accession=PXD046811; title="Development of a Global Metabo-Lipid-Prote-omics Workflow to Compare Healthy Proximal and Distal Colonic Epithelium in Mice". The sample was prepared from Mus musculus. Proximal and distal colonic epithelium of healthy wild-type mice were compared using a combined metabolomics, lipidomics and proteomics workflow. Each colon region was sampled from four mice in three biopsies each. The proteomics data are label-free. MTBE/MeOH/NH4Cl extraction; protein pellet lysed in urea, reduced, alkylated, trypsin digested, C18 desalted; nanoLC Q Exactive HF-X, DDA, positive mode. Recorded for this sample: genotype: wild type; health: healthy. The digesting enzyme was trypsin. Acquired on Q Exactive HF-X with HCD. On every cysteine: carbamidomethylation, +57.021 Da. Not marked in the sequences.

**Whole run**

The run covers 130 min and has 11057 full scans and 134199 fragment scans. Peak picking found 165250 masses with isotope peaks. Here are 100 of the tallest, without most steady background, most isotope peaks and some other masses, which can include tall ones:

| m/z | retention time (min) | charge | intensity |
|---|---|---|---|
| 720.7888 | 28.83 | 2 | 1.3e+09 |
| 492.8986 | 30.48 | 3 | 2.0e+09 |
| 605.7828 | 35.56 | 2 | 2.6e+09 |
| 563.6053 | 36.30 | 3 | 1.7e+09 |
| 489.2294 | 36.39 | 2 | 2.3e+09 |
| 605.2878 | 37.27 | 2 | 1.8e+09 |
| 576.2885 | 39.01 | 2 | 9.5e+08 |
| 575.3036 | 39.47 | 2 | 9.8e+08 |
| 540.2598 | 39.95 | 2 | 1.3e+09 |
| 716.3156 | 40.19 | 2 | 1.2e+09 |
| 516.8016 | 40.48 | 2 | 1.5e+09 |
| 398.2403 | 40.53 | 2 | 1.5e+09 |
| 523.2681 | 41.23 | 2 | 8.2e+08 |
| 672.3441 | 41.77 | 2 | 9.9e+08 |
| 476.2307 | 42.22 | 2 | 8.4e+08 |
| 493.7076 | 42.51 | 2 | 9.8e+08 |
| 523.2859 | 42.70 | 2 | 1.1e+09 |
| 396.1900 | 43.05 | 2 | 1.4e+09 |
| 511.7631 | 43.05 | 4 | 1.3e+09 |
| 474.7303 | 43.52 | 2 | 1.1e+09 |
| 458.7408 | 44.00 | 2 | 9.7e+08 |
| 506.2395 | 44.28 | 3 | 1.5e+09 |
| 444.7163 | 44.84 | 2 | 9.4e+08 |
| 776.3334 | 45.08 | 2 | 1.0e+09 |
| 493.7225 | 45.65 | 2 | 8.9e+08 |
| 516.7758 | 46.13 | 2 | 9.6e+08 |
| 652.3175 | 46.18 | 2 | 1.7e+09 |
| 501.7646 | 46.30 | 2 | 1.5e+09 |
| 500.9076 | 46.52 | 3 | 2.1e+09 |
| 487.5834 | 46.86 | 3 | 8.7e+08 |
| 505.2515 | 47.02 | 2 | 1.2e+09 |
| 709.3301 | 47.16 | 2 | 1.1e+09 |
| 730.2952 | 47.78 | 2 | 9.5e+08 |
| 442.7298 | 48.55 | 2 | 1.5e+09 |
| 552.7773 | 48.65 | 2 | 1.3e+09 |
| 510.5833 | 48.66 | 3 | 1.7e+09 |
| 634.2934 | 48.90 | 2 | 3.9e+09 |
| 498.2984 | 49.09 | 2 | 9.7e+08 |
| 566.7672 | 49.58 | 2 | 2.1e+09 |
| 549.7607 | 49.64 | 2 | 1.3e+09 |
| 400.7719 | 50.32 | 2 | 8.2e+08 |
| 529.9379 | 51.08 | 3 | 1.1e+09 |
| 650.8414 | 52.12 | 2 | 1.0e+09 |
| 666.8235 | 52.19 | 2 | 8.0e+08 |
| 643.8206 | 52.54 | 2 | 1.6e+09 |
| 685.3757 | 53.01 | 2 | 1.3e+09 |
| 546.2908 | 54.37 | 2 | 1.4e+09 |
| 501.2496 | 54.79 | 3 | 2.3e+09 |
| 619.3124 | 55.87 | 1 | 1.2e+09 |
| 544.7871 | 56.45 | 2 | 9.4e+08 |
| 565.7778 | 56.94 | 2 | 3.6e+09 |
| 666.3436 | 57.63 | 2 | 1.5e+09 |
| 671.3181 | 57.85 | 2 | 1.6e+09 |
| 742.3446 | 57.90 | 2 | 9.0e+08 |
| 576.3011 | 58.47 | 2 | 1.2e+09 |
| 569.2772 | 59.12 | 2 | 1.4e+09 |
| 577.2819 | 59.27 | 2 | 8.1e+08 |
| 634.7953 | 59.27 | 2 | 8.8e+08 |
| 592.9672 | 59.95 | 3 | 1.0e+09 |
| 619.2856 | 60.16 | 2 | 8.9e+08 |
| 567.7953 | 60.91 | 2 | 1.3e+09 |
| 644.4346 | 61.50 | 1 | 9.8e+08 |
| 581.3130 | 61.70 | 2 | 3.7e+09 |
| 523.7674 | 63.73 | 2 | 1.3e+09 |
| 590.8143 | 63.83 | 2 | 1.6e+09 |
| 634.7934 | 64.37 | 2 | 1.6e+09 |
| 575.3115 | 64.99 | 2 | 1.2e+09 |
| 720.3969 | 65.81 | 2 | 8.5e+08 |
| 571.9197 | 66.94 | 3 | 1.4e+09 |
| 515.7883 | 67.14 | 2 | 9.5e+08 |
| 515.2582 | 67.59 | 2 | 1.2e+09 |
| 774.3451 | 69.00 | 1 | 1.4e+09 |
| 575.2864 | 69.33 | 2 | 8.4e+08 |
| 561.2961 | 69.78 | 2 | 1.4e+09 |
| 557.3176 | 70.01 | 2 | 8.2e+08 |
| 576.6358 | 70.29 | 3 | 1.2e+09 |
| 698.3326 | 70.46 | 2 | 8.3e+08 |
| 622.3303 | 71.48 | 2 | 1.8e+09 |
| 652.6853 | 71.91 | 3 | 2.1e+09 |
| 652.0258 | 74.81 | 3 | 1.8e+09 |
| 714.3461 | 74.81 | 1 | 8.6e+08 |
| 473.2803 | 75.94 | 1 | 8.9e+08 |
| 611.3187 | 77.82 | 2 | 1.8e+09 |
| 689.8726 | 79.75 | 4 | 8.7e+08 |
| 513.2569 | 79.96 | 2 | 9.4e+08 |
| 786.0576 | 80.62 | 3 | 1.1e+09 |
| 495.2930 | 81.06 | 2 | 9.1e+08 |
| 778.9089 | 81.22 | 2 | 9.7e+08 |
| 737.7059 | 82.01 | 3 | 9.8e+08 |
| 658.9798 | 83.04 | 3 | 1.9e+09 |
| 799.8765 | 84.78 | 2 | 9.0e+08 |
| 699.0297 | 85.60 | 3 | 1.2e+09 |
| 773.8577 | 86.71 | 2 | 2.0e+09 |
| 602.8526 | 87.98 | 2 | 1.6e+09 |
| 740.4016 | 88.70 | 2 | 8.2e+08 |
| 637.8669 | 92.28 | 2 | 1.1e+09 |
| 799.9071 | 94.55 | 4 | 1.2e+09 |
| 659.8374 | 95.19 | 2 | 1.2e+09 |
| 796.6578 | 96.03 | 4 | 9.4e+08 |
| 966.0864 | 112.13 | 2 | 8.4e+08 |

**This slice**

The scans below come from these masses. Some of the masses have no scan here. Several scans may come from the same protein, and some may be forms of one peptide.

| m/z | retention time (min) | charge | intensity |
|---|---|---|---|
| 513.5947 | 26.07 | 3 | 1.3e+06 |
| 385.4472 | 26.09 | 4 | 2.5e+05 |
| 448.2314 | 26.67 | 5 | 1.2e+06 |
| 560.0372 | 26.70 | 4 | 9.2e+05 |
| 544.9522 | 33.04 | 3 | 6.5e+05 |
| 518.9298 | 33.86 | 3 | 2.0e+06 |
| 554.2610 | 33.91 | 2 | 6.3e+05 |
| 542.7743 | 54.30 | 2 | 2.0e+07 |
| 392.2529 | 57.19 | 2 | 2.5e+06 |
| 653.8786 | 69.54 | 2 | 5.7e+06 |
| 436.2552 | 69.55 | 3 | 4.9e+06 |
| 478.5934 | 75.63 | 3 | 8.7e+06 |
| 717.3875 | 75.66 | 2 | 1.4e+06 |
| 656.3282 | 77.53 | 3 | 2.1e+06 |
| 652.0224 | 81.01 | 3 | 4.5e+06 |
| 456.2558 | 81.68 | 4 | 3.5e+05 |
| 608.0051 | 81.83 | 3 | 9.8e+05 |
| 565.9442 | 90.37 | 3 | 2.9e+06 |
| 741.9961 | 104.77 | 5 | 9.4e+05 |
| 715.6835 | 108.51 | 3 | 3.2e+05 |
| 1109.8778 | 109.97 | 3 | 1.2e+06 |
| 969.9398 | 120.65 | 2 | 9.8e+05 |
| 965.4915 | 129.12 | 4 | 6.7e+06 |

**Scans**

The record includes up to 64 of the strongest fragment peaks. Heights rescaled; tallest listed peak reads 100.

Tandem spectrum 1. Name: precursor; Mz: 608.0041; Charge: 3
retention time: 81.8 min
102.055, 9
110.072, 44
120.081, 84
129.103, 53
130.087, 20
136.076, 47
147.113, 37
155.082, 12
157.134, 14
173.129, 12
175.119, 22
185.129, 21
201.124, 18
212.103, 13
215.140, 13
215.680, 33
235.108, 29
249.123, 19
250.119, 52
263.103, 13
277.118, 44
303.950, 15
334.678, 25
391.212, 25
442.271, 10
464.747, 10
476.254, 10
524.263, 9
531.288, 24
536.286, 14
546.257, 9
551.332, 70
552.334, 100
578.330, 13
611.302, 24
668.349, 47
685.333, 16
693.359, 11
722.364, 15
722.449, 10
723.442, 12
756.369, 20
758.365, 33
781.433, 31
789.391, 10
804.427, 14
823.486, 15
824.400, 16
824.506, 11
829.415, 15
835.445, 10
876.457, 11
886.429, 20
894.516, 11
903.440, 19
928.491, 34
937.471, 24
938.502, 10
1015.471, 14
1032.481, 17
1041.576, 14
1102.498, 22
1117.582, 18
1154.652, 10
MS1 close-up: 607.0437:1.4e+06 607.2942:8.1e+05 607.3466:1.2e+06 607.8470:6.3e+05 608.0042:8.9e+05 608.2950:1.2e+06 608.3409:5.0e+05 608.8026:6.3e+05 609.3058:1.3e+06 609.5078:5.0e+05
Identified fragments: 102.06 -> Imm-E; 110.07 -> Imm-H; 120.08 -> Imm-F; 175.12 -> y1; 250.12 -> b4-NH3++; 334.68 -> y5++; 464.75 -> b8++; 531.29 -> y4; 668.35 -> y5; 781.43 -> y6; 829.42 -> b7; 894.52 -> y7; 928.49 -> b8; 1041.58 -> b9; 1154.65 -> b10
Match: FPDREALVILHENIR
How sure: 90%
Alternative assignments: n/a
From: Medium-chain acyl-CoA ligase ACSF2, mitochondrial (Acsf2, Q8VCW8)
Looks chimeric with: ISEQFSAMFR/2 at m/z 608.30, with 201.12 -> b2; 524.26 -> y4; 758.37 -> y6; 886.43 -> y7; 1015.47 -> y8; 1102.50 -> y9

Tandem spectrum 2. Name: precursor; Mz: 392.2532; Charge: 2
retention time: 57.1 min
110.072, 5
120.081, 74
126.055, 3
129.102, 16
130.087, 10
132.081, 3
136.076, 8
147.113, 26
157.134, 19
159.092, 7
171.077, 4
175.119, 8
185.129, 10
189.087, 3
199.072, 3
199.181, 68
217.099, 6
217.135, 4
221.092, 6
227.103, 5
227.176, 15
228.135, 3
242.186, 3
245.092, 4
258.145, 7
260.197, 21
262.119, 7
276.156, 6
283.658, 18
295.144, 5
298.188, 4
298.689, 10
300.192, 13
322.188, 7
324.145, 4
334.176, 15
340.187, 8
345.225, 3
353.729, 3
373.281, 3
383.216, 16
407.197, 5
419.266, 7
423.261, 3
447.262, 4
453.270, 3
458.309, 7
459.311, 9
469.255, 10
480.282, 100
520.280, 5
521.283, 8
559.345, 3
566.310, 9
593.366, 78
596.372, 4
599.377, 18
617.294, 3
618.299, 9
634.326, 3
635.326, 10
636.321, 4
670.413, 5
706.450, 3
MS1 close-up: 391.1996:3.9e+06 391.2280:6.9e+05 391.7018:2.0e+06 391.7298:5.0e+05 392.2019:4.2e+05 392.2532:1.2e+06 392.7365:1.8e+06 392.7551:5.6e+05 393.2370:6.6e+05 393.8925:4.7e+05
Identified fragments: 129.10 -> y1-H2O; 130.09 -> y1-NH3; 147.11 -> y1; 157.13 -> a2; 185.13 -> b2; 242.19 -> y2-H2O; 260.20 -> y2; 300.19 -> y5++; 373.28 -> y3; 599.38 -> y5; 670.41 -> y6
Match: IAPEILK
How sure: 95%
Alternative assignments: n/a
From: Bisphosphoglycerate mutase (Bpgm, P15327) (or a close relative)

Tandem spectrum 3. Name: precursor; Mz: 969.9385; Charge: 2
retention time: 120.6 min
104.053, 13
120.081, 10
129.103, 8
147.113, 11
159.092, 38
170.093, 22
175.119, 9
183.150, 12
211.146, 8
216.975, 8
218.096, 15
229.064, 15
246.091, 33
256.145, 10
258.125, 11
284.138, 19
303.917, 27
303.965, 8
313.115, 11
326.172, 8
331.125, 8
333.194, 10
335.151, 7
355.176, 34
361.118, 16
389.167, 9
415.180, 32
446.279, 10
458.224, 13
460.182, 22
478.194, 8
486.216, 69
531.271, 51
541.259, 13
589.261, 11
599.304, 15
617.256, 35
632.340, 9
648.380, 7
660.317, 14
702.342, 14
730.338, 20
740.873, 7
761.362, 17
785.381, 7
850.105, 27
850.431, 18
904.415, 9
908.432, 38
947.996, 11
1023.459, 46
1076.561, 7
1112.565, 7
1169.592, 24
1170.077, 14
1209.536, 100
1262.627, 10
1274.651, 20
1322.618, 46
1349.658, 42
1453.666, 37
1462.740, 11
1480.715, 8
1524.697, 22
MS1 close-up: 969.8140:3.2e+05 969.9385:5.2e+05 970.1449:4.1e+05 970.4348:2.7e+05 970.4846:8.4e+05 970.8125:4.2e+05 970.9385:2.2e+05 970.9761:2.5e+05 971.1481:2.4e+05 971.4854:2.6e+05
Identified fragments: 104.05 -> Imm-M; 120.08 -> Imm-F; 159.09 -> Imm-W; 175.12 -> y1; 256.15 -> int. PW-CO; 258.13 -> int. WA; 284.14 -> int. PW; 326.17 -> int. EPV; 335.15 -> y2; 355.18 -> int. PWA; 389.17 -> int. WAM; 415.18 -> b3; 458.22 -> a4; 486.22 -> b4; 531.27 -> y4; 589.26 -> a5; 599.30 -> int. PWAMI; 617.26 -> b5; 660.32 -> y5; 702.34 -> a6; 730.34 -> b6; 761.36 -> y6; 785.38 -> int. PWAMIW; 904.42 -> y14++; 908.43 -> y7; 1023.46 -> y8; 1209.54 -> y9; 1322.62 -> y10; 1453.67 -> y11; 1524.70 -> y12
Match: MPWAMIWDFTEPVCR
How sure: 99%
Alternative assignments: n/a
From: Interferon regulatory factor 2-binding protein 2 (Irf2bp2, E9Q1P8)

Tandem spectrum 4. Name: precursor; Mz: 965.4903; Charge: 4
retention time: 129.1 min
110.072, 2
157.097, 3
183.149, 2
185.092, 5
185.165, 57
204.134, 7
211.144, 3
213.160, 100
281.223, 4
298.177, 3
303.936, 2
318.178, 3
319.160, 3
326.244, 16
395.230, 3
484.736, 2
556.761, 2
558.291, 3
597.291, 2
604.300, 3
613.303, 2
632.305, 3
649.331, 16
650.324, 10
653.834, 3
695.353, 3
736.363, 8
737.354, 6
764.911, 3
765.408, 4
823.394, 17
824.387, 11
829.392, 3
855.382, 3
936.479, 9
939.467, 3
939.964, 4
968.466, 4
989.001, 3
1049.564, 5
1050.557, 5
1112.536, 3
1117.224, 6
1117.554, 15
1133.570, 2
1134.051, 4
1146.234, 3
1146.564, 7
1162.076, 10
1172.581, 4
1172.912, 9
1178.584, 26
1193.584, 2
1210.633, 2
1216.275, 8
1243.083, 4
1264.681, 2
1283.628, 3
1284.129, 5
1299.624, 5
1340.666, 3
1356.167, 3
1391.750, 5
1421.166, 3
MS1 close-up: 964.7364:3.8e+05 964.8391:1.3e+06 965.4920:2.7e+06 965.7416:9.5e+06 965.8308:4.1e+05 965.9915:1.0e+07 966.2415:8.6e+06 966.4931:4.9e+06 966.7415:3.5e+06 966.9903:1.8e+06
Identified fragments: 110.07 -> Imm-H; 157.10 -> int. VG; 183.15 -> int. LP-CO; 185.09 -> int. PS; 185.17 -> a2; 204.13 -> y2; 211.14 -> int. LP; 213.16 -> b2; 298.18 -> int. LPS; 318.18 -> y3; 326.24 -> b3; 395.23 -> int. LPSP; 558.29 -> int. PSPLY; 632.31 -> y6-NH3; 649.33 -> y6; 695.35 -> int. PSPLYH; 736.36 -> y7; 764.91 -> y15++; 765.41 -> y15++ iso1; 823.39 -> y8; 936.48 -> y9; 939.47 -> y18++; 939.96 -> y18++ iso1; 989.00 -> y19++; 1049.56 -> y10; 1162.08 -> y23++; 1178.58 -> y34+++; 1216.28 -> y35+++; 1283.63 -> y26++; 1284.13 -> y26++ iso1; 1391.75 -> y14
Match: LVLPSPLYHCLGSVGGTMVSMMHGATLLLSSPSFNGK
How sure: 99%
Alternative assignments: n/a
From: Medium-chain acyl-CoA ligase ACSF2, mitochondrial (Acsf2, Q8VCW8)

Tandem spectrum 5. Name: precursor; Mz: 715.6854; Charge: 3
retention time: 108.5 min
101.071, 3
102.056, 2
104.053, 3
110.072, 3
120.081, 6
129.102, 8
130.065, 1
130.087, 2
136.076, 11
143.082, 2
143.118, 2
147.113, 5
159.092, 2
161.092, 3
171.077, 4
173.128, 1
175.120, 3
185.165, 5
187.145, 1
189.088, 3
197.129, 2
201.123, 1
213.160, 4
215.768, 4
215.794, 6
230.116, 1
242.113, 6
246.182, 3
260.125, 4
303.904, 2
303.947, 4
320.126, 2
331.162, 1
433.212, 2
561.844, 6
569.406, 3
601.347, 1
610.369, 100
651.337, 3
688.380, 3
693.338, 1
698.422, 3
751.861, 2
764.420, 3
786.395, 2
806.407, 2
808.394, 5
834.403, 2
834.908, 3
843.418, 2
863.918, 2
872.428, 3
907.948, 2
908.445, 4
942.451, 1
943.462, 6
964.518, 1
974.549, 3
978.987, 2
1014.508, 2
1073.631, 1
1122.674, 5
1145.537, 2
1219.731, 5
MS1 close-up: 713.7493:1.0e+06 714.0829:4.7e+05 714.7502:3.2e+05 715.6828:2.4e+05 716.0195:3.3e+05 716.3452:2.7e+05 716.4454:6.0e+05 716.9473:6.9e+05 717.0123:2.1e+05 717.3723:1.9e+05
Identified fragments: 101.07 -> Imm-Q; 102.06 -> Imm-E; 104.05 -> Imm-M; 110.07 -> Imm-H; 129.10 -> y1-H2O; 130.09 -> y1-NH3; 147.11 -> y1; 161.09 -> a2; 171.08 -> b2-H2O; 189.09 -> b2; 201.12 -> y2-NH3; 230.12 -> int. SAA; 242.11 -> b3-H2O; 260.13 -> b3; 331.16 -> b4; 751.86 -> y13++; 806.41 -> y7; 808.39 -> y14++; 834.91 -> b16++; 863.92 -> y15-NH3++; 872.43 -> y15++; 907.95 -> y16++; 908.45 -> y16++ iso1; 943.46 -> y8; 978.99 -> y18++; 1014.51 -> y9; 1145.54 -> y10
Match: TSAAAQLDELMAHLSEMQAK
How sure: 99%
Alternative assignments: n/a
From: Leupaxin (Lpxn, Q99N69)
Looks chimeric with: VLPPELVDLPLVK/2 at m/z 716.45, with 213.16 -> b2; 246.18 -> y2; 569.41 -> y5; 1073.63 -> b10; 1122.67 -> y10; 1219.73 -> y11

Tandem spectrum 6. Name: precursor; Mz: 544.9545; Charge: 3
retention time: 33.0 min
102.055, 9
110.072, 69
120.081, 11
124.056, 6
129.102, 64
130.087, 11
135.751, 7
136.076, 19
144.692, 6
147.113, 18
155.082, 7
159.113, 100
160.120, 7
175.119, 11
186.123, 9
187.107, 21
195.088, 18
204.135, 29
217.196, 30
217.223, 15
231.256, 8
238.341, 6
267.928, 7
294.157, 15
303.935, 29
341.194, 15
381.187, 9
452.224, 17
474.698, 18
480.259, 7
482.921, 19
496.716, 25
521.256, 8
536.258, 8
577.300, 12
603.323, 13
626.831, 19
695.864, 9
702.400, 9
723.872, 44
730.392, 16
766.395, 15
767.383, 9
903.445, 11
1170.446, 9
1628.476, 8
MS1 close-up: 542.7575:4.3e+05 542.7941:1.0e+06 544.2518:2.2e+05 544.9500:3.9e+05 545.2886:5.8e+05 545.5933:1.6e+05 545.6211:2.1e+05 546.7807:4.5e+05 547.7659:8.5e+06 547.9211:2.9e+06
Identified fragments: 110.07 -> Imm-H; 129.10 -> y1-H2O; 130.09 -> y1-NH3; 136.08 -> Imm-Y; 147.11 -> y1; 159.11 -> a2; 186.12 -> y2-H2O; 187.11 -> b2; 195.09 -> int. GH; 204.14 -> y2; 294.16 -> int. VGH; 341.19 -> y3; 381.19 -> b4; 452.22 -> y7++; 480.26 -> b5; 577.30 -> y9++; 603.32 -> y5; 626.83 -> y10++; 702.40 -> a7; 723.87 -> y12++; 730.39 -> b7; 766.40 -> y6; 903.45 -> y7
Match: SVGHVLHHYYVHGK
How sure: 99%
Alternative assignments: n/a
From: Synaptic plasticity regulator PANTS (Q3U595)

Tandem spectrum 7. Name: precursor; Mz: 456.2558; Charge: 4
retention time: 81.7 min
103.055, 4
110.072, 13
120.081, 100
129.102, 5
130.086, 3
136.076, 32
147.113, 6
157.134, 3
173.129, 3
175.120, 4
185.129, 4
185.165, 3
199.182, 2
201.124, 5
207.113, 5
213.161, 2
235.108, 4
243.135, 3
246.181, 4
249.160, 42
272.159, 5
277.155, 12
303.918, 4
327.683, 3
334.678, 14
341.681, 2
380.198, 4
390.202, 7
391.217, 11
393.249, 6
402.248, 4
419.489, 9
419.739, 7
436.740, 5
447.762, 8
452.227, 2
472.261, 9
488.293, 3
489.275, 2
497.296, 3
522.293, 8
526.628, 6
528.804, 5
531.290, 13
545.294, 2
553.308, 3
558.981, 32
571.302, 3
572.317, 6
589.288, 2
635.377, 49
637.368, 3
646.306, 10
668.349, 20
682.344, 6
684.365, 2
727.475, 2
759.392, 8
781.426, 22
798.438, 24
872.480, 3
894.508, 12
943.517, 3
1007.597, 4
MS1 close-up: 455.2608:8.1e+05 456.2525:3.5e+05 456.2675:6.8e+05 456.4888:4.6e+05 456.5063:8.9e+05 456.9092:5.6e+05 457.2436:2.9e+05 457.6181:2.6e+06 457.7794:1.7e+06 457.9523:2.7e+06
The same neutral mass as scan 1, in a different charge state and at about the same time. Shared peaks include scan 1's y1, y4, y5, y5++, y6 and y7.
Identified fragments: 110.07 -> Imm-H; 120.08 -> Imm-F; 157.13 -> int. AL-CO; 175.12 -> y1; 185.13 -> int. AL; 185.17 -> int. LV-CO; 213.16 -> int. LV; 334.68 -> y5++; 391.22 -> y6++; 402.25 -> y3; 419.49 -> y14++++; 419.74 -> y14++++ iso1; 447.76 -> y7++; 488.29 -> y12+++; 497.30 -> y8++; 526.63 -> y13+++; 531.29 -> y4; 558.98 -> y14+++; 637.37 -> b11-H2O++; 668.35 -> y5; 759.39 -> b13-NH3++; 781.43 -> y6; 894.51 -> y7
Match: FPDREALVILHENIR
How sure: 99%
Alternative assignments: n/a
From: Medium-chain acyl-CoA ligase ACSF2, mitochondrial (Acsf2, Q8VCW8)

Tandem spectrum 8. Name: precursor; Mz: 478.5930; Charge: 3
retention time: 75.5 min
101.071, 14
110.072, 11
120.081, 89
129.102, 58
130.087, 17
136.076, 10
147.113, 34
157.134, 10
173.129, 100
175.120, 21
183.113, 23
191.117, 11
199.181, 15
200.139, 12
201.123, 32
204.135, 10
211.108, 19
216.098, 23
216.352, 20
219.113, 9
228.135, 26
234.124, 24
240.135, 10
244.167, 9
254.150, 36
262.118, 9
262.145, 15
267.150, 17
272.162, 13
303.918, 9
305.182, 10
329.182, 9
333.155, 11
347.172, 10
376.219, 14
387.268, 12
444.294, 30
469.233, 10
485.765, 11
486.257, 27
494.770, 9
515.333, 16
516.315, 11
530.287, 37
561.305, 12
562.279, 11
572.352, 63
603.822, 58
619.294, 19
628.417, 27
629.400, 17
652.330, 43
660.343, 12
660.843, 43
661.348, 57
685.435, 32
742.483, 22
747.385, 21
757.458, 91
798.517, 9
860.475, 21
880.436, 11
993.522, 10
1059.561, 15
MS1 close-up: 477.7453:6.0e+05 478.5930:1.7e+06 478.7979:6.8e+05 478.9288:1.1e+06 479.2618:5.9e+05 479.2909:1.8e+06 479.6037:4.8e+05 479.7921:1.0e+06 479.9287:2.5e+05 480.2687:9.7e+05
Identified fragments: 101.07 -> Imm-Q; 120.08 -> Imm-F; 129.10 -> y1-H2O; 130.09 -> y1-NH3; 147.11 -> y1; 200.14 -> a2; 211.11 -> b2-NH3; 228.14 -> b2; 333.16 -> int. NFA; 347.17 -> int. FAQ; 485.77 -> y8-H2O++; 486.26 -> y8-NH3++; 494.77 -> y8++; 530.29 -> y9++; 603.82 -> y10++; 619.29 -> y5; 652.33 -> y11-NH3++; 660.84 -> y11++; 661.35 -> y11++ iso1; 747.39 -> y6; 860.48 -> y7; 1059.56 -> y9
Match: LNFAQLKEEVDK
How sure: 99%
Alternative assignments: n/a
From: Medium-chain acyl-CoA ligase ACSF2, mitochondrial (Acsf2, Q8VCW8)

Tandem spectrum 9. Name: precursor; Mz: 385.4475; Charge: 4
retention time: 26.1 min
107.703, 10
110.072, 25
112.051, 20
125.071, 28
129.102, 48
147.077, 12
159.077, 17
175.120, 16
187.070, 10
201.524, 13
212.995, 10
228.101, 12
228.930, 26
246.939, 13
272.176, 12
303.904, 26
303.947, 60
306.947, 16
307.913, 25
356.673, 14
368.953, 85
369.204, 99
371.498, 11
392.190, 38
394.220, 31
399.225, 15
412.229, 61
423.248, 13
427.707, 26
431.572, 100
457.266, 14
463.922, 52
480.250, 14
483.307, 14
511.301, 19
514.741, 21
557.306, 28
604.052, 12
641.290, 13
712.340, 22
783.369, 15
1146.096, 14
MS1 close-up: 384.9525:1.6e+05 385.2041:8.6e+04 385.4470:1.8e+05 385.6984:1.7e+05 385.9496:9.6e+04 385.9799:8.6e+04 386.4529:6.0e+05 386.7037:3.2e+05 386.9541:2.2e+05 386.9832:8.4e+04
Identified fragments: 110.07 -> Imm-H; 175.12 -> y1; 356.67 -> y6++; 392.19 -> y7++; 394.22 -> b4-H2O; 412.23 -> b4; 427.71 -> y8++; 511.30 -> b5; 514.74 -> y10++; 641.29 -> y5; 712.34 -> y6; 783.37 -> y7
Match: RPASVSSAAAEHEAR
How sure: 99%
Alternative assignments: n/a
From: Interferon regulatory factor 2-binding protein 2 (Irf2bp2, E9Q1P8)

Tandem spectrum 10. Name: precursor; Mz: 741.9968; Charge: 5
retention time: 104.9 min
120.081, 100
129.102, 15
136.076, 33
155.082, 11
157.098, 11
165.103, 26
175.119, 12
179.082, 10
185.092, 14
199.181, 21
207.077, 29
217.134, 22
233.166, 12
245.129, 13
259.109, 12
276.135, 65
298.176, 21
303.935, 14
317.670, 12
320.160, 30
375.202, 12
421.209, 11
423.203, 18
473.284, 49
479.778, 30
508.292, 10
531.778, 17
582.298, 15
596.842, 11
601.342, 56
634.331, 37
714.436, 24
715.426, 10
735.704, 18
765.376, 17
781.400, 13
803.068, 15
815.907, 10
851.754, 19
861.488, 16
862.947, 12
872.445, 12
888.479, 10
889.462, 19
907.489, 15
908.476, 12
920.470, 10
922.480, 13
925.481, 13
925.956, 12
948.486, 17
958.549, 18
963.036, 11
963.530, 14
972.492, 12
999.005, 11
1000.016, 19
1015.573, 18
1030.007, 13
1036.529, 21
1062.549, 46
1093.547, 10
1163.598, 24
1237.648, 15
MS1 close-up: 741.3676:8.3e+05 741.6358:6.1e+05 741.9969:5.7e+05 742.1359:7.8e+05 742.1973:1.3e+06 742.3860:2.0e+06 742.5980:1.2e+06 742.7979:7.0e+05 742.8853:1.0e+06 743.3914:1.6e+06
Identified fragments: 120.08 -> Imm-F; 136.08 -> Imm-Y; 175.12 -> y1; 259.11 -> b2-NH3; 276.14 -> b2; 375.20 -> int. QFV; 423.20 -> b3; 473.28 -> y4; 479.78 -> y8++; 508.29 -> y9++; 601.34 -> y5; 861.49 -> y7; 958.55 -> y8; 1015.57 -> y9
Match: FQFVEVPGNHYIHMNKPQVVAGVVGPFLQGLQR
How sure: 90%
Alternative assignments: n/a
From: Serine hydrolase-like protein (Serhl, Q9EPB5)

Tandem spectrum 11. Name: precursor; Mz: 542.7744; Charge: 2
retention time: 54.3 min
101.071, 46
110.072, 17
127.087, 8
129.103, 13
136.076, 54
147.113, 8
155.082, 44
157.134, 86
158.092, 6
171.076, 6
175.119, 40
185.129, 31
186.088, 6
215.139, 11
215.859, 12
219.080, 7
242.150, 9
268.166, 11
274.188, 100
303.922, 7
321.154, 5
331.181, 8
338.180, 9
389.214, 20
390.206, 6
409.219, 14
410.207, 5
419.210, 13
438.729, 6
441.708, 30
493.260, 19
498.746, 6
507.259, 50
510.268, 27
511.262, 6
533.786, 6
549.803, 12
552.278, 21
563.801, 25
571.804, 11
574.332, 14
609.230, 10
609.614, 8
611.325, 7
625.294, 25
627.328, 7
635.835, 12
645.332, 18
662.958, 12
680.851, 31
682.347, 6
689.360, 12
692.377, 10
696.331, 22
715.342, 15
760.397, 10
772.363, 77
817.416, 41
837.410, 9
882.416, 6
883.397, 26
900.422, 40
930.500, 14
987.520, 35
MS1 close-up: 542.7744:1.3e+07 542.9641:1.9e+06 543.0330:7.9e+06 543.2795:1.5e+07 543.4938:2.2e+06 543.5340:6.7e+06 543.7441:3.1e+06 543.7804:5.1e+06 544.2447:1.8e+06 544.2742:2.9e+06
Identified fragments: 101.07 -> Imm-Q; 136.08 -> Imm-Y; 157.13 -> a2; 158.09 -> y1-NH3; 175.12 -> y1; 185.13 -> b2; 186.09 -> int. QG; 242.15 -> int. LQ; 274.19 -> y2; 389.21 -> y3; 441.71 -> y7-H2O++; 498.75 -> y8-NH3++; 507.26 -> y8++; 552.28 -> y4; 696.33 -> b6; 715.34 -> y5; 772.36 -> y6; 882.42 -> y7-H2O; 883.40 -> y7-NH3; 900.42 -> y7
Match: ALQGYYDVR
How sure: 99%
Alternative assignments: n/a
From: Serine hydrolase-like protein (Serhl, Q9EPB5)
Looks chimeric with: KRHEMPPHIYAIADTAYR/4 at m/z 543.03, with 338.18 -> y2; 409.22 -> y3; 510.27 -> y4; 625.29 -> y5; 682.35 -> b5

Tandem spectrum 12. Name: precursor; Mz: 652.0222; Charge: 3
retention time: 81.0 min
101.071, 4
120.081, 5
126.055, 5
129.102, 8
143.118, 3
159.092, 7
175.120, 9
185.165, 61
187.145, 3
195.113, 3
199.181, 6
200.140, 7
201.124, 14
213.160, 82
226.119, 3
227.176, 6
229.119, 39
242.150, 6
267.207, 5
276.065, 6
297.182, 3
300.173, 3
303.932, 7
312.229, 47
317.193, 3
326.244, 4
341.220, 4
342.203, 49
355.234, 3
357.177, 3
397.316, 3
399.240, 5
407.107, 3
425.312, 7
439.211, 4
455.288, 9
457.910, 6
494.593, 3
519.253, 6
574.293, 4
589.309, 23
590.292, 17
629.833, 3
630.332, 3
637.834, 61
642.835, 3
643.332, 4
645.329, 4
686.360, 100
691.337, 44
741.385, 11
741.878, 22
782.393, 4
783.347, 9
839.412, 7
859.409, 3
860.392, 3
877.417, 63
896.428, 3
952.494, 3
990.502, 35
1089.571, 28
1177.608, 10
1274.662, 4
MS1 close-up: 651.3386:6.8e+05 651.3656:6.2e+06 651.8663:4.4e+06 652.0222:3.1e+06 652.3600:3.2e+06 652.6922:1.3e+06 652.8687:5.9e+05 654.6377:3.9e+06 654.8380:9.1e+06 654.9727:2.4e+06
Identified fragments: 101.07 -> Imm-Q; 175.12 -> y1; 195.11 -> int. PP; 199.18 -> int. LL-CO; 201.12 -> a2; 226.12 -> int. QP; 227.18 -> int. LL; 229.12 -> b2; 242.15 -> int. LQ; 317.19 -> y3; 342.20 -> b3; 355.23 -> int. LLQ; 455.29 -> b4; 574.29 -> y6; 589.31 -> y12++; 630.33 -> int. PPQLGH; 637.83 -> y13++; 645.33 -> y7; 686.36 -> y14++; 741.39 -> y15-H2O++; 741.88 -> y15-NH3++; 782.39 -> y8; 839.41 -> y9; 952.49 -> y10; 1177.61 -> y12; 1274.66 -> y13
Match: DLLLQPPPQLGHAGAEAAR
How sure: 99%
Alternative assignments: n/a
From: Interferon regulatory factor 2-binding protein 2 (Irf2bp2, E9Q1P8)
Looks chimeric with: VIVLWTANTER/2 at m/z 651.37, with 213.16 -> b2; 312.23 -> b3; 425.31 -> b4; 519.25 -> y4; 590.29 -> y5; 691.34 -> y6; 877.42 -> y7; 990.50 -> y8; 1089.57 -> y9

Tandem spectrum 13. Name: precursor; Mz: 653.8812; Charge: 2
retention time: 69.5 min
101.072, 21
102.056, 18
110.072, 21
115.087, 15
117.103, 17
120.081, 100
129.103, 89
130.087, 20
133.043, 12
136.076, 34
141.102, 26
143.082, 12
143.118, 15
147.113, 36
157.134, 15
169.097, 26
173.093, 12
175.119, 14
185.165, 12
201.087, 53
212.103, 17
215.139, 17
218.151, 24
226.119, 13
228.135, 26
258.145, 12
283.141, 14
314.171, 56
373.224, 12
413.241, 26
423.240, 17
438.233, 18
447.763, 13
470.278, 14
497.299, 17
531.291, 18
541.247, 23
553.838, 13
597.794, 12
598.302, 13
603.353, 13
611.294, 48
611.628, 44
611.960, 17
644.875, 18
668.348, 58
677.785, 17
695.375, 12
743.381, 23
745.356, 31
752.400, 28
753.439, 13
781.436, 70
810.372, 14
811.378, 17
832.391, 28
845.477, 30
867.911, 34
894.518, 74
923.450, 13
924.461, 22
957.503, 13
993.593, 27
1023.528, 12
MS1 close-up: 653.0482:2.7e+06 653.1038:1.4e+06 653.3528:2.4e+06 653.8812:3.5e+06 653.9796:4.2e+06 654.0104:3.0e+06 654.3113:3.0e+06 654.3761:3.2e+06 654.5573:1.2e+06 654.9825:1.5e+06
Relative to scan 1, this peptide measures about 515.24 Da lighter. The peaks in common include that scan's y1, y4, y5, y6 and y7. Moved by the same mass: that scan's b7 to 314.17 (b3 here), b8 to 413.24 (b4 here).
Identified fragments: 102.06 -> a1; 110.07 -> Imm-H; 173.09 -> a2; 175.12 -> y1; 201.09 -> b2; 314.17 -> b3; 413.24 -> b4; 447.76 -> y7++; 497.30 -> y8++; 531.29 -> y4; 553.84 -> y9++; 644.88 -> precursor-H2O++; 668.35 -> y5; 781.44 -> y6; 894.52 -> y7; 993.59 -> y8
Match: EALVILHENIR
How sure: 98%
Alternative assignments: n/a
From: Medium-chain acyl-CoA ligase ACSF2, mitochondrial (Acsf2, Q8VCW8)

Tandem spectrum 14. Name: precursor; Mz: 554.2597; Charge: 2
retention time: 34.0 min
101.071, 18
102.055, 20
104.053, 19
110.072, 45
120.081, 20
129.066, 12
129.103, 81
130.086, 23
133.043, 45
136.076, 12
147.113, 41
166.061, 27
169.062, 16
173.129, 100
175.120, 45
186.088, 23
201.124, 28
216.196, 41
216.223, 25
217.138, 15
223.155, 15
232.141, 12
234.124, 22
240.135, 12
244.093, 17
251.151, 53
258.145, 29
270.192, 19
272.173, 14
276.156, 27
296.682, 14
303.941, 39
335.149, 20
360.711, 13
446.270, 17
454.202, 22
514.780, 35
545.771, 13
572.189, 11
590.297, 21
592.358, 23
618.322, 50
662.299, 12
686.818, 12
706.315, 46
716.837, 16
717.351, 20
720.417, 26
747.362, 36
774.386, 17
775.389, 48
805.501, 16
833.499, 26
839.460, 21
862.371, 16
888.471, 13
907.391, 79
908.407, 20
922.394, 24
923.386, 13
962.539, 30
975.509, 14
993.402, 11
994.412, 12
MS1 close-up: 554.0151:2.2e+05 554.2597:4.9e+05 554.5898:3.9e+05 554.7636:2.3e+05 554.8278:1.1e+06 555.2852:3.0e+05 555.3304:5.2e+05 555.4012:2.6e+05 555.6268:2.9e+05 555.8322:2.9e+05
Identified fragments: 101.07 -> Imm-Q; 102.06 -> Imm-E; 133.04 -> Imm-C(cam); 173.13 -> a2; 175.12 -> y1; 201.12 -> b2; 454.20 -> y7++; 618.32 -> y5; 747.36 -> y6; 907.39 -> y7
Match: SLCESEQVR
How sure: 98%
Alternative assignments: n/a
From: Synaptic plasticity regulator PANTS (Q3U595)
Looks chimeric with: RLPPQQIEK/2 at m/z 554.83, with 147.11 -> y1; 270.19 -> b2; 276.16 -> y2; 592.36 -> b5; 720.42 -> b6; 833.50 -> b7; 839.46 -> y7; 962.54 -> b8

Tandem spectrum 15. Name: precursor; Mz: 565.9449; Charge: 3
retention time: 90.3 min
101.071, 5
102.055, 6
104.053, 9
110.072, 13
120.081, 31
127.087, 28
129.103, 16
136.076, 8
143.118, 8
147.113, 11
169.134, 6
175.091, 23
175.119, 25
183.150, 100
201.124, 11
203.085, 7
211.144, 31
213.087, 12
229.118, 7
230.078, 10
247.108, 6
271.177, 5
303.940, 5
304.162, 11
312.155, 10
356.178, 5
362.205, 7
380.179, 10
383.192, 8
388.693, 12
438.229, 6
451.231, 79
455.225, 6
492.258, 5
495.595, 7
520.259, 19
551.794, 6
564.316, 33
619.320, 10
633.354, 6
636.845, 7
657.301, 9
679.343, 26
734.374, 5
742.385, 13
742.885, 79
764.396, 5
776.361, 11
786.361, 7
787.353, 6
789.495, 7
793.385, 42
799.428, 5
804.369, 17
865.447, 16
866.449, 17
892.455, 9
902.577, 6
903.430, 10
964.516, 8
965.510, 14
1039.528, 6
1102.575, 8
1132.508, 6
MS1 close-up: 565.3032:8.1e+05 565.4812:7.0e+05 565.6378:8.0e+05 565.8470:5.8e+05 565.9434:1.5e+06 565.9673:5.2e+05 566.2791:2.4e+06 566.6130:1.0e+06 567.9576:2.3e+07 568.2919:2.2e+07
Identified fragments: 102.06 -> Imm-E; 104.05 -> Imm-M; 120.08 -> Imm-F; 175.09 -> a2; 175.12 -> y1; 203.09 -> b2; 304.16 -> y2; 451.23 -> y3; 564.32 -> y4; 679.34 -> y5; 776.36 -> y6-NH3; 786.36 -> b8-H2O; 787.35 -> b8-NH3; 793.39 -> y6; 804.37 -> b8; 892.46 -> y7; 1132.51 -> b11
Match: AMGIMNSVVNDIFER
How sure: 75%
Alternative assignments: n/a

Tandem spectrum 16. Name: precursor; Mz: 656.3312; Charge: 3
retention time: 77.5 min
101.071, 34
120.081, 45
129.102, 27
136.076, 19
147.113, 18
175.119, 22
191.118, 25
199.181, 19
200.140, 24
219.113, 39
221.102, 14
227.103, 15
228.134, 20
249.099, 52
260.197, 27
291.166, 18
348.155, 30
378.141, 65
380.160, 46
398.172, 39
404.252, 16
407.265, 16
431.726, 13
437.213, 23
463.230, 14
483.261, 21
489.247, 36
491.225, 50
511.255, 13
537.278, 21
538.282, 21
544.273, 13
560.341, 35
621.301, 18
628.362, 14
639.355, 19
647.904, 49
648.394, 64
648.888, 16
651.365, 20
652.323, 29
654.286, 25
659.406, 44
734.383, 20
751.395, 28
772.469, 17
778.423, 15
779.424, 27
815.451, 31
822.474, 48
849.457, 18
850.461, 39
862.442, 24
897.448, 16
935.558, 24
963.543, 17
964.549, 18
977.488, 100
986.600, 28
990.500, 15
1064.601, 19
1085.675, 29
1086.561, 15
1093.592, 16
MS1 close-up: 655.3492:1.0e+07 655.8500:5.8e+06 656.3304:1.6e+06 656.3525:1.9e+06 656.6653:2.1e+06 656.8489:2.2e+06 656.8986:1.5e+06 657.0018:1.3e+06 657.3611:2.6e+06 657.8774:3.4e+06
Identified fragments: 101.07 -> Imm-Q; 120.08 -> Imm-F; 175.12 -> y1; 219.11 -> b4++; 431.73 -> b8++; 437.21 -> b4; 489.25 -> y8++; 621.30 -> b6; 652.32 -> y5; 734.38 -> b7; 751.40 -> y6; 862.44 -> b8; 977.49 -> y8; 990.50 -> b9
Match: LDHAPSLQQPEVCFIGR
How sure: 99%
Alternative assignments: n/a
From: GTP-binding protein 8 (Gtpbp8, Q9CY28)
Looks chimeric with: FAELAQIYAQR/2 at m/z 655.35, with 348.16 -> b3; 537.28 -> y4; 778.42 -> y6; 849.46 -> y7

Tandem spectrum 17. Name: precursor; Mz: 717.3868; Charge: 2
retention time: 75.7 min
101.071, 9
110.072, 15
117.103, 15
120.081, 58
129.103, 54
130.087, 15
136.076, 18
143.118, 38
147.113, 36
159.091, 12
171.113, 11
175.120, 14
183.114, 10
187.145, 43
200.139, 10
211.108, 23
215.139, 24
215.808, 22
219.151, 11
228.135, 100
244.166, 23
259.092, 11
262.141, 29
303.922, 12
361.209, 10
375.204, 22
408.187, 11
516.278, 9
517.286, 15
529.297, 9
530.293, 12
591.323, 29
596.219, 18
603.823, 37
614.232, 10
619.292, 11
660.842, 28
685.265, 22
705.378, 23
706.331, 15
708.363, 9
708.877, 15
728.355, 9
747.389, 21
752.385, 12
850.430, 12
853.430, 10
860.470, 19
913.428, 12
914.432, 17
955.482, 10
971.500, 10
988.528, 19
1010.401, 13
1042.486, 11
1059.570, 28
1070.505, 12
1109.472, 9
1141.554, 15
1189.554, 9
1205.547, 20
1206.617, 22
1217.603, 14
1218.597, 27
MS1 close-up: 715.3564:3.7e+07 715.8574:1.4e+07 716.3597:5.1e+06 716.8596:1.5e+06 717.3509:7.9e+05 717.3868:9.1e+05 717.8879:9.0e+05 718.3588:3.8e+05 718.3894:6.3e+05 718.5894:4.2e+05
The same neutral mass as scan 8, at another charge and at about the same time. The peaks in common include that scan's y1, y5, y6, y7, y9, y9++, y10++ and y11++.
Identified fragments: 101.07 -> Imm-Q; 120.08 -> Imm-F; 129.10 -> y1-H2O; 130.09 -> y1-NH3; 147.11 -> y1; 200.14 -> a2; 211.11 -> b2-NH3; 228.14 -> b2; 259.09 -> int. EE; 262.14 -> y2; 361.21 -> y3; 375.20 -> b3; 530.29 -> y9++; 603.82 -> y10++; 619.29 -> y5; 660.84 -> y11++; 708.88 -> precursor-NH3++; 747.39 -> y6; 860.47 -> y7; 971.50 -> y8-NH3; 988.53 -> y8; 1059.57 -> y9
Match: LNFAQLKEEVDK
How sure: 99%
Alternative assignments: n/a
From: Medium-chain acyl-CoA ligase ACSF2, mitochondrial (Acsf2, Q8VCW8)

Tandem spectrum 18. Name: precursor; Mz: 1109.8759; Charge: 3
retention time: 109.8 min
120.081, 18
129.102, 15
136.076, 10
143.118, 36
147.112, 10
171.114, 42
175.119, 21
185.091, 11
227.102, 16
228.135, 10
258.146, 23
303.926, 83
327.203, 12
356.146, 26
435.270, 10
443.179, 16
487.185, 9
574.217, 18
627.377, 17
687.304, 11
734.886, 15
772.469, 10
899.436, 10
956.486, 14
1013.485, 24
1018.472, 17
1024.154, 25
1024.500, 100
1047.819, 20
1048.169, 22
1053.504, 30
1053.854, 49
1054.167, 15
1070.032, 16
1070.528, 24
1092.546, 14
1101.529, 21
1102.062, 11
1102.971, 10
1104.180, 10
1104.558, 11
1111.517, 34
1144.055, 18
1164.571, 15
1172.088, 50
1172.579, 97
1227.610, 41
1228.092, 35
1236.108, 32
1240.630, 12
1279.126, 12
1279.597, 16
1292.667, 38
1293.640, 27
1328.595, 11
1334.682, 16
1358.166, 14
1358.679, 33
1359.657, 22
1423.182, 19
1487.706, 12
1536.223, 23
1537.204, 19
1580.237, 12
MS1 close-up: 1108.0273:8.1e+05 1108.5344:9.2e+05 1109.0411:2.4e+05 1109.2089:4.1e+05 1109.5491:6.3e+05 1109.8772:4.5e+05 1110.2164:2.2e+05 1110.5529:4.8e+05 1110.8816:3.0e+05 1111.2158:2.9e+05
Identified fragments: 120.08 -> Imm-F; 143.12 -> a2; 171.11 -> b2; 175.12 -> y1; 258.15 -> b3; 356.15 -> int. PEE; 443.18 -> int. SPEE; 487.19 -> int. PEEM; 899.44 -> y15++; 956.49 -> y16++; 1013.49 -> y17++; 1070.03 -> y18++; 1070.53 -> y18++ iso1; 1104.18 -> precursor-NH3+++; 1172.09 -> y20++; 1227.61 -> y21-NH3++; 1236.11 -> y21++; 1292.67 -> y22++; 1358.17 -> y23++
Match: AVSPEEMLQGFLNNNSHLDKDCGELILQR
How sure: 90%
Alternative assignments: n/a
From: Serine hydrolase-like protein (Serhl, Q9EPB5)

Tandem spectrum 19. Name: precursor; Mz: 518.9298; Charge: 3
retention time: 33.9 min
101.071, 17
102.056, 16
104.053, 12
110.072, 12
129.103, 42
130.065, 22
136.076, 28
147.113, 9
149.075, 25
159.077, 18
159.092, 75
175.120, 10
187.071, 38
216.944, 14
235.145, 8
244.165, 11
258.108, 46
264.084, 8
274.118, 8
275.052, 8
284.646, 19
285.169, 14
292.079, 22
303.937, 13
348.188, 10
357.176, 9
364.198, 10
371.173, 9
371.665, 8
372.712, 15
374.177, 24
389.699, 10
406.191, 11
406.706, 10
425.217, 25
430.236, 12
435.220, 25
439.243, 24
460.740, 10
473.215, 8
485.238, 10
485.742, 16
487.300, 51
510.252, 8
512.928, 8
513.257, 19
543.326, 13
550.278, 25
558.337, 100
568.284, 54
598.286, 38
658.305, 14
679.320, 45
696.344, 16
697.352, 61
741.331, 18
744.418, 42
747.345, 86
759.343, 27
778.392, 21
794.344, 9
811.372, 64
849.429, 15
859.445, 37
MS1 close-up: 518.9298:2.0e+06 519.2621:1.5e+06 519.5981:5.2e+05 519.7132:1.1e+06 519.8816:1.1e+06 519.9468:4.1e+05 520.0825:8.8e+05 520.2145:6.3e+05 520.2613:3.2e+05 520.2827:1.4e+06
Identified fragments: 101.07 -> Imm-Q; 102.06 -> Imm-E; 129.10 -> y1-H2O; 147.11 -> y1; 159.08 -> int. AS; 159.09 -> Imm-W; 187.07 -> int. GE; 235.15 -> y4-H2O++; 244.17 -> y2; 258.11 -> int. EQ; 284.65 -> b6++; 285.17 -> b3; 364.20 -> y6-NH3++; 372.71 -> y6++; 406.19 -> b8++; 439.24 -> b5; 485.74 -> y8-NH3++; 487.30 -> y4; 512.93 -> precursor-H2O+++; 513.26 -> precursor-NH3+++; 550.28 -> b6-H2O; 558.34 -> y5; 568.28 -> b6; 679.32 -> b7-NH3; 696.34 -> b7; 744.42 -> y6; 794.34 -> b8-NH3; 811.37 -> b8; 859.45 -> y7
Match: GRAPGEQDWASRPK
How sure: 99%
Alternative assignments: n/a
From: Interferon regulatory factor 2-binding protein 2 (Irf2bp2, E9Q1P8)

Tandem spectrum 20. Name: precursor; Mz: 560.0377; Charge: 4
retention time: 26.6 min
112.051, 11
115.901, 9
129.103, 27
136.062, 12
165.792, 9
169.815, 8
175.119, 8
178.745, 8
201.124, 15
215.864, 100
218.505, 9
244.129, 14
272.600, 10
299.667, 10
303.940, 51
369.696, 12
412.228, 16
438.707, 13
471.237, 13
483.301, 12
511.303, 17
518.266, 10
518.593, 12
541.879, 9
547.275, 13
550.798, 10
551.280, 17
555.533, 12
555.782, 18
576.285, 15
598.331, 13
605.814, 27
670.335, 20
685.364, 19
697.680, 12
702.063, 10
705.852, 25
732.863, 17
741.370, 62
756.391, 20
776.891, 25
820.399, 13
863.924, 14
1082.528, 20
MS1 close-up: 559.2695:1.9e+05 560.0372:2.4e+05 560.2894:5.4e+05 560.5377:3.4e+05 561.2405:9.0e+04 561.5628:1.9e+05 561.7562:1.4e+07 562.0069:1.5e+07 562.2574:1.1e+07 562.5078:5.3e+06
Relative to scan 9, this peptide measures about 698.36 Da heavier. The peaks in common include scan 9's b4 and b5. Shifted by that mass, divided by the ion's charge: scan 9's y6++ to 705.85 (y12++ here), y7++ to 741.37 (y13++ here), y8++ to 776.89 (y14++ here), y10++ to 863.92 (y16++ here).
Identified fragments: 129.10 -> y1-H2O; 299.67 -> b6++; 369.70 -> b8-H2O++; 412.23 -> b4; 511.30 -> b5; 518.27 -> y14+++; 547.28 -> y15+++; 555.53 -> precursor-H2O++++; 555.78 -> precursor-NH3++++; 576.29 -> y16+++; 598.33 -> b6; 605.81 -> y10++; 670.34 -> y11++; 685.36 -> b7; 697.68 -> b20+++; 705.85 -> y12++; 732.86 -> y13-NH3++; 741.37 -> y13++; 776.89 -> y14++; 820.40 -> y15++; 863.92 -> y16++
Match: RPASVSSAAAEHEAREPSKEK
How sure: 90%
Alternative assignments: n/a
From: Interferon regulatory factor 2-binding protein 2 (Irf2bp2, E9Q1P8)

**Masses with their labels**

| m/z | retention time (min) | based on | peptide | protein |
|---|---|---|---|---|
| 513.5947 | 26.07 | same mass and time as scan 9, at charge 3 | RPASVSSAAAEHEAR | Irf2bp2 |
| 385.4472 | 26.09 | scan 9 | RPASVSSAAAEHEAR | Irf2bp2 |
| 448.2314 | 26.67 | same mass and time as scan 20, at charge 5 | RPASVSSAAAEHEAREPSKEK | Irf2bp2 |
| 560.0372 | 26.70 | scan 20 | RPASVSSAAAEHEAREPSKEK | Irf2bp2 |
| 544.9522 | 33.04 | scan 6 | SVGHVLHHYYVHGK | Synaptic plasticity regulator PANTS (Q3U595) |
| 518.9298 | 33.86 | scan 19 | GRAPGEQDWASRPK | Irf2bp2 |
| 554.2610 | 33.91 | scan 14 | SLCESEQVR | Synaptic plasticity regulator PANTS (Q3U595) |
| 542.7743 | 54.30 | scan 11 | ALQGYYDVR | Serhl |
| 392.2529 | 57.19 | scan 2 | IAPEILK | Bpgm (or a close relative) |
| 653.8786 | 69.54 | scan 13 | EALVILHENIR | Acsf2 |
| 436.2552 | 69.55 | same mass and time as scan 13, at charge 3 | EALVILHENIR | Acsf2 |
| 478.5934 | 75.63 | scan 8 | LNFAQLKEEVDK | Acsf2 |
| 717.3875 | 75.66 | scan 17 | LNFAQLKEEVDK | Acsf2 |
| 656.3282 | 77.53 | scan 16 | LDHAPSLQQPEVCFIGR | Gtpbp8 |
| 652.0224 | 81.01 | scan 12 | DLLLQPPPQLGHAGAEAAR | Irf2bp2 |
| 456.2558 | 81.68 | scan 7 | FPDREALVILHENIR | Acsf2 |
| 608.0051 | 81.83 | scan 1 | FPDREALVILHENIR | Acsf2 |
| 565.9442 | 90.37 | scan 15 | AMGIMNSVVNDIFER (uncertain) | - |
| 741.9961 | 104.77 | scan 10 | FQFVEVPGNHYIHMNKPQVVAGVVGPFLQGLQR | Serhl |
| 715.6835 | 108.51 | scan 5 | TSAAAQLDELMAHLSEMQAK | Lpxn |
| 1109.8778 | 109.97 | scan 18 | AVSPEEMLQGFLNNNSHLDKDCGELILQR | Serhl |
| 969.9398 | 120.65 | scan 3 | MPWAMIWDFTEPVCR | Irf2bp2 |
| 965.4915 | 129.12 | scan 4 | LVLPSPLYHCLGSVGGTMVSMMHGATLLLSSPSFNGK | Acsf2 |

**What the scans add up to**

- Scans 1, 4, 7, 8, 13 and 17: 4 peptides of Medium-chain acyl-CoA ligase ACSF2, mitochondrial (Acsf2, Q8VCW8). These scans cover residues 85-111 and 303-339 of its 615 residues.
- Scans 3, 9, 12, 19 and 20: 5 peptides of Interferon regulatory factor 2-binding protein 2 (Irf2bp2, E9Q1P8). These scans cover residues 24-38, 89-107, 223-243 and 272-285 of its 570 residues.
- Scans 6 and 14: 2 peptides of Synaptic plasticity regulator PANTS (Q3U595). These scans cover residues 25-38 and 66-74 of its 105 residues.
- Scans 10, 11 and 18: 3 peptides of Serine hydrolase-like protein (Serhl, Q9EPB5). These scans cover residues 164-192, 240-248 and 273-305 of its 311 residues.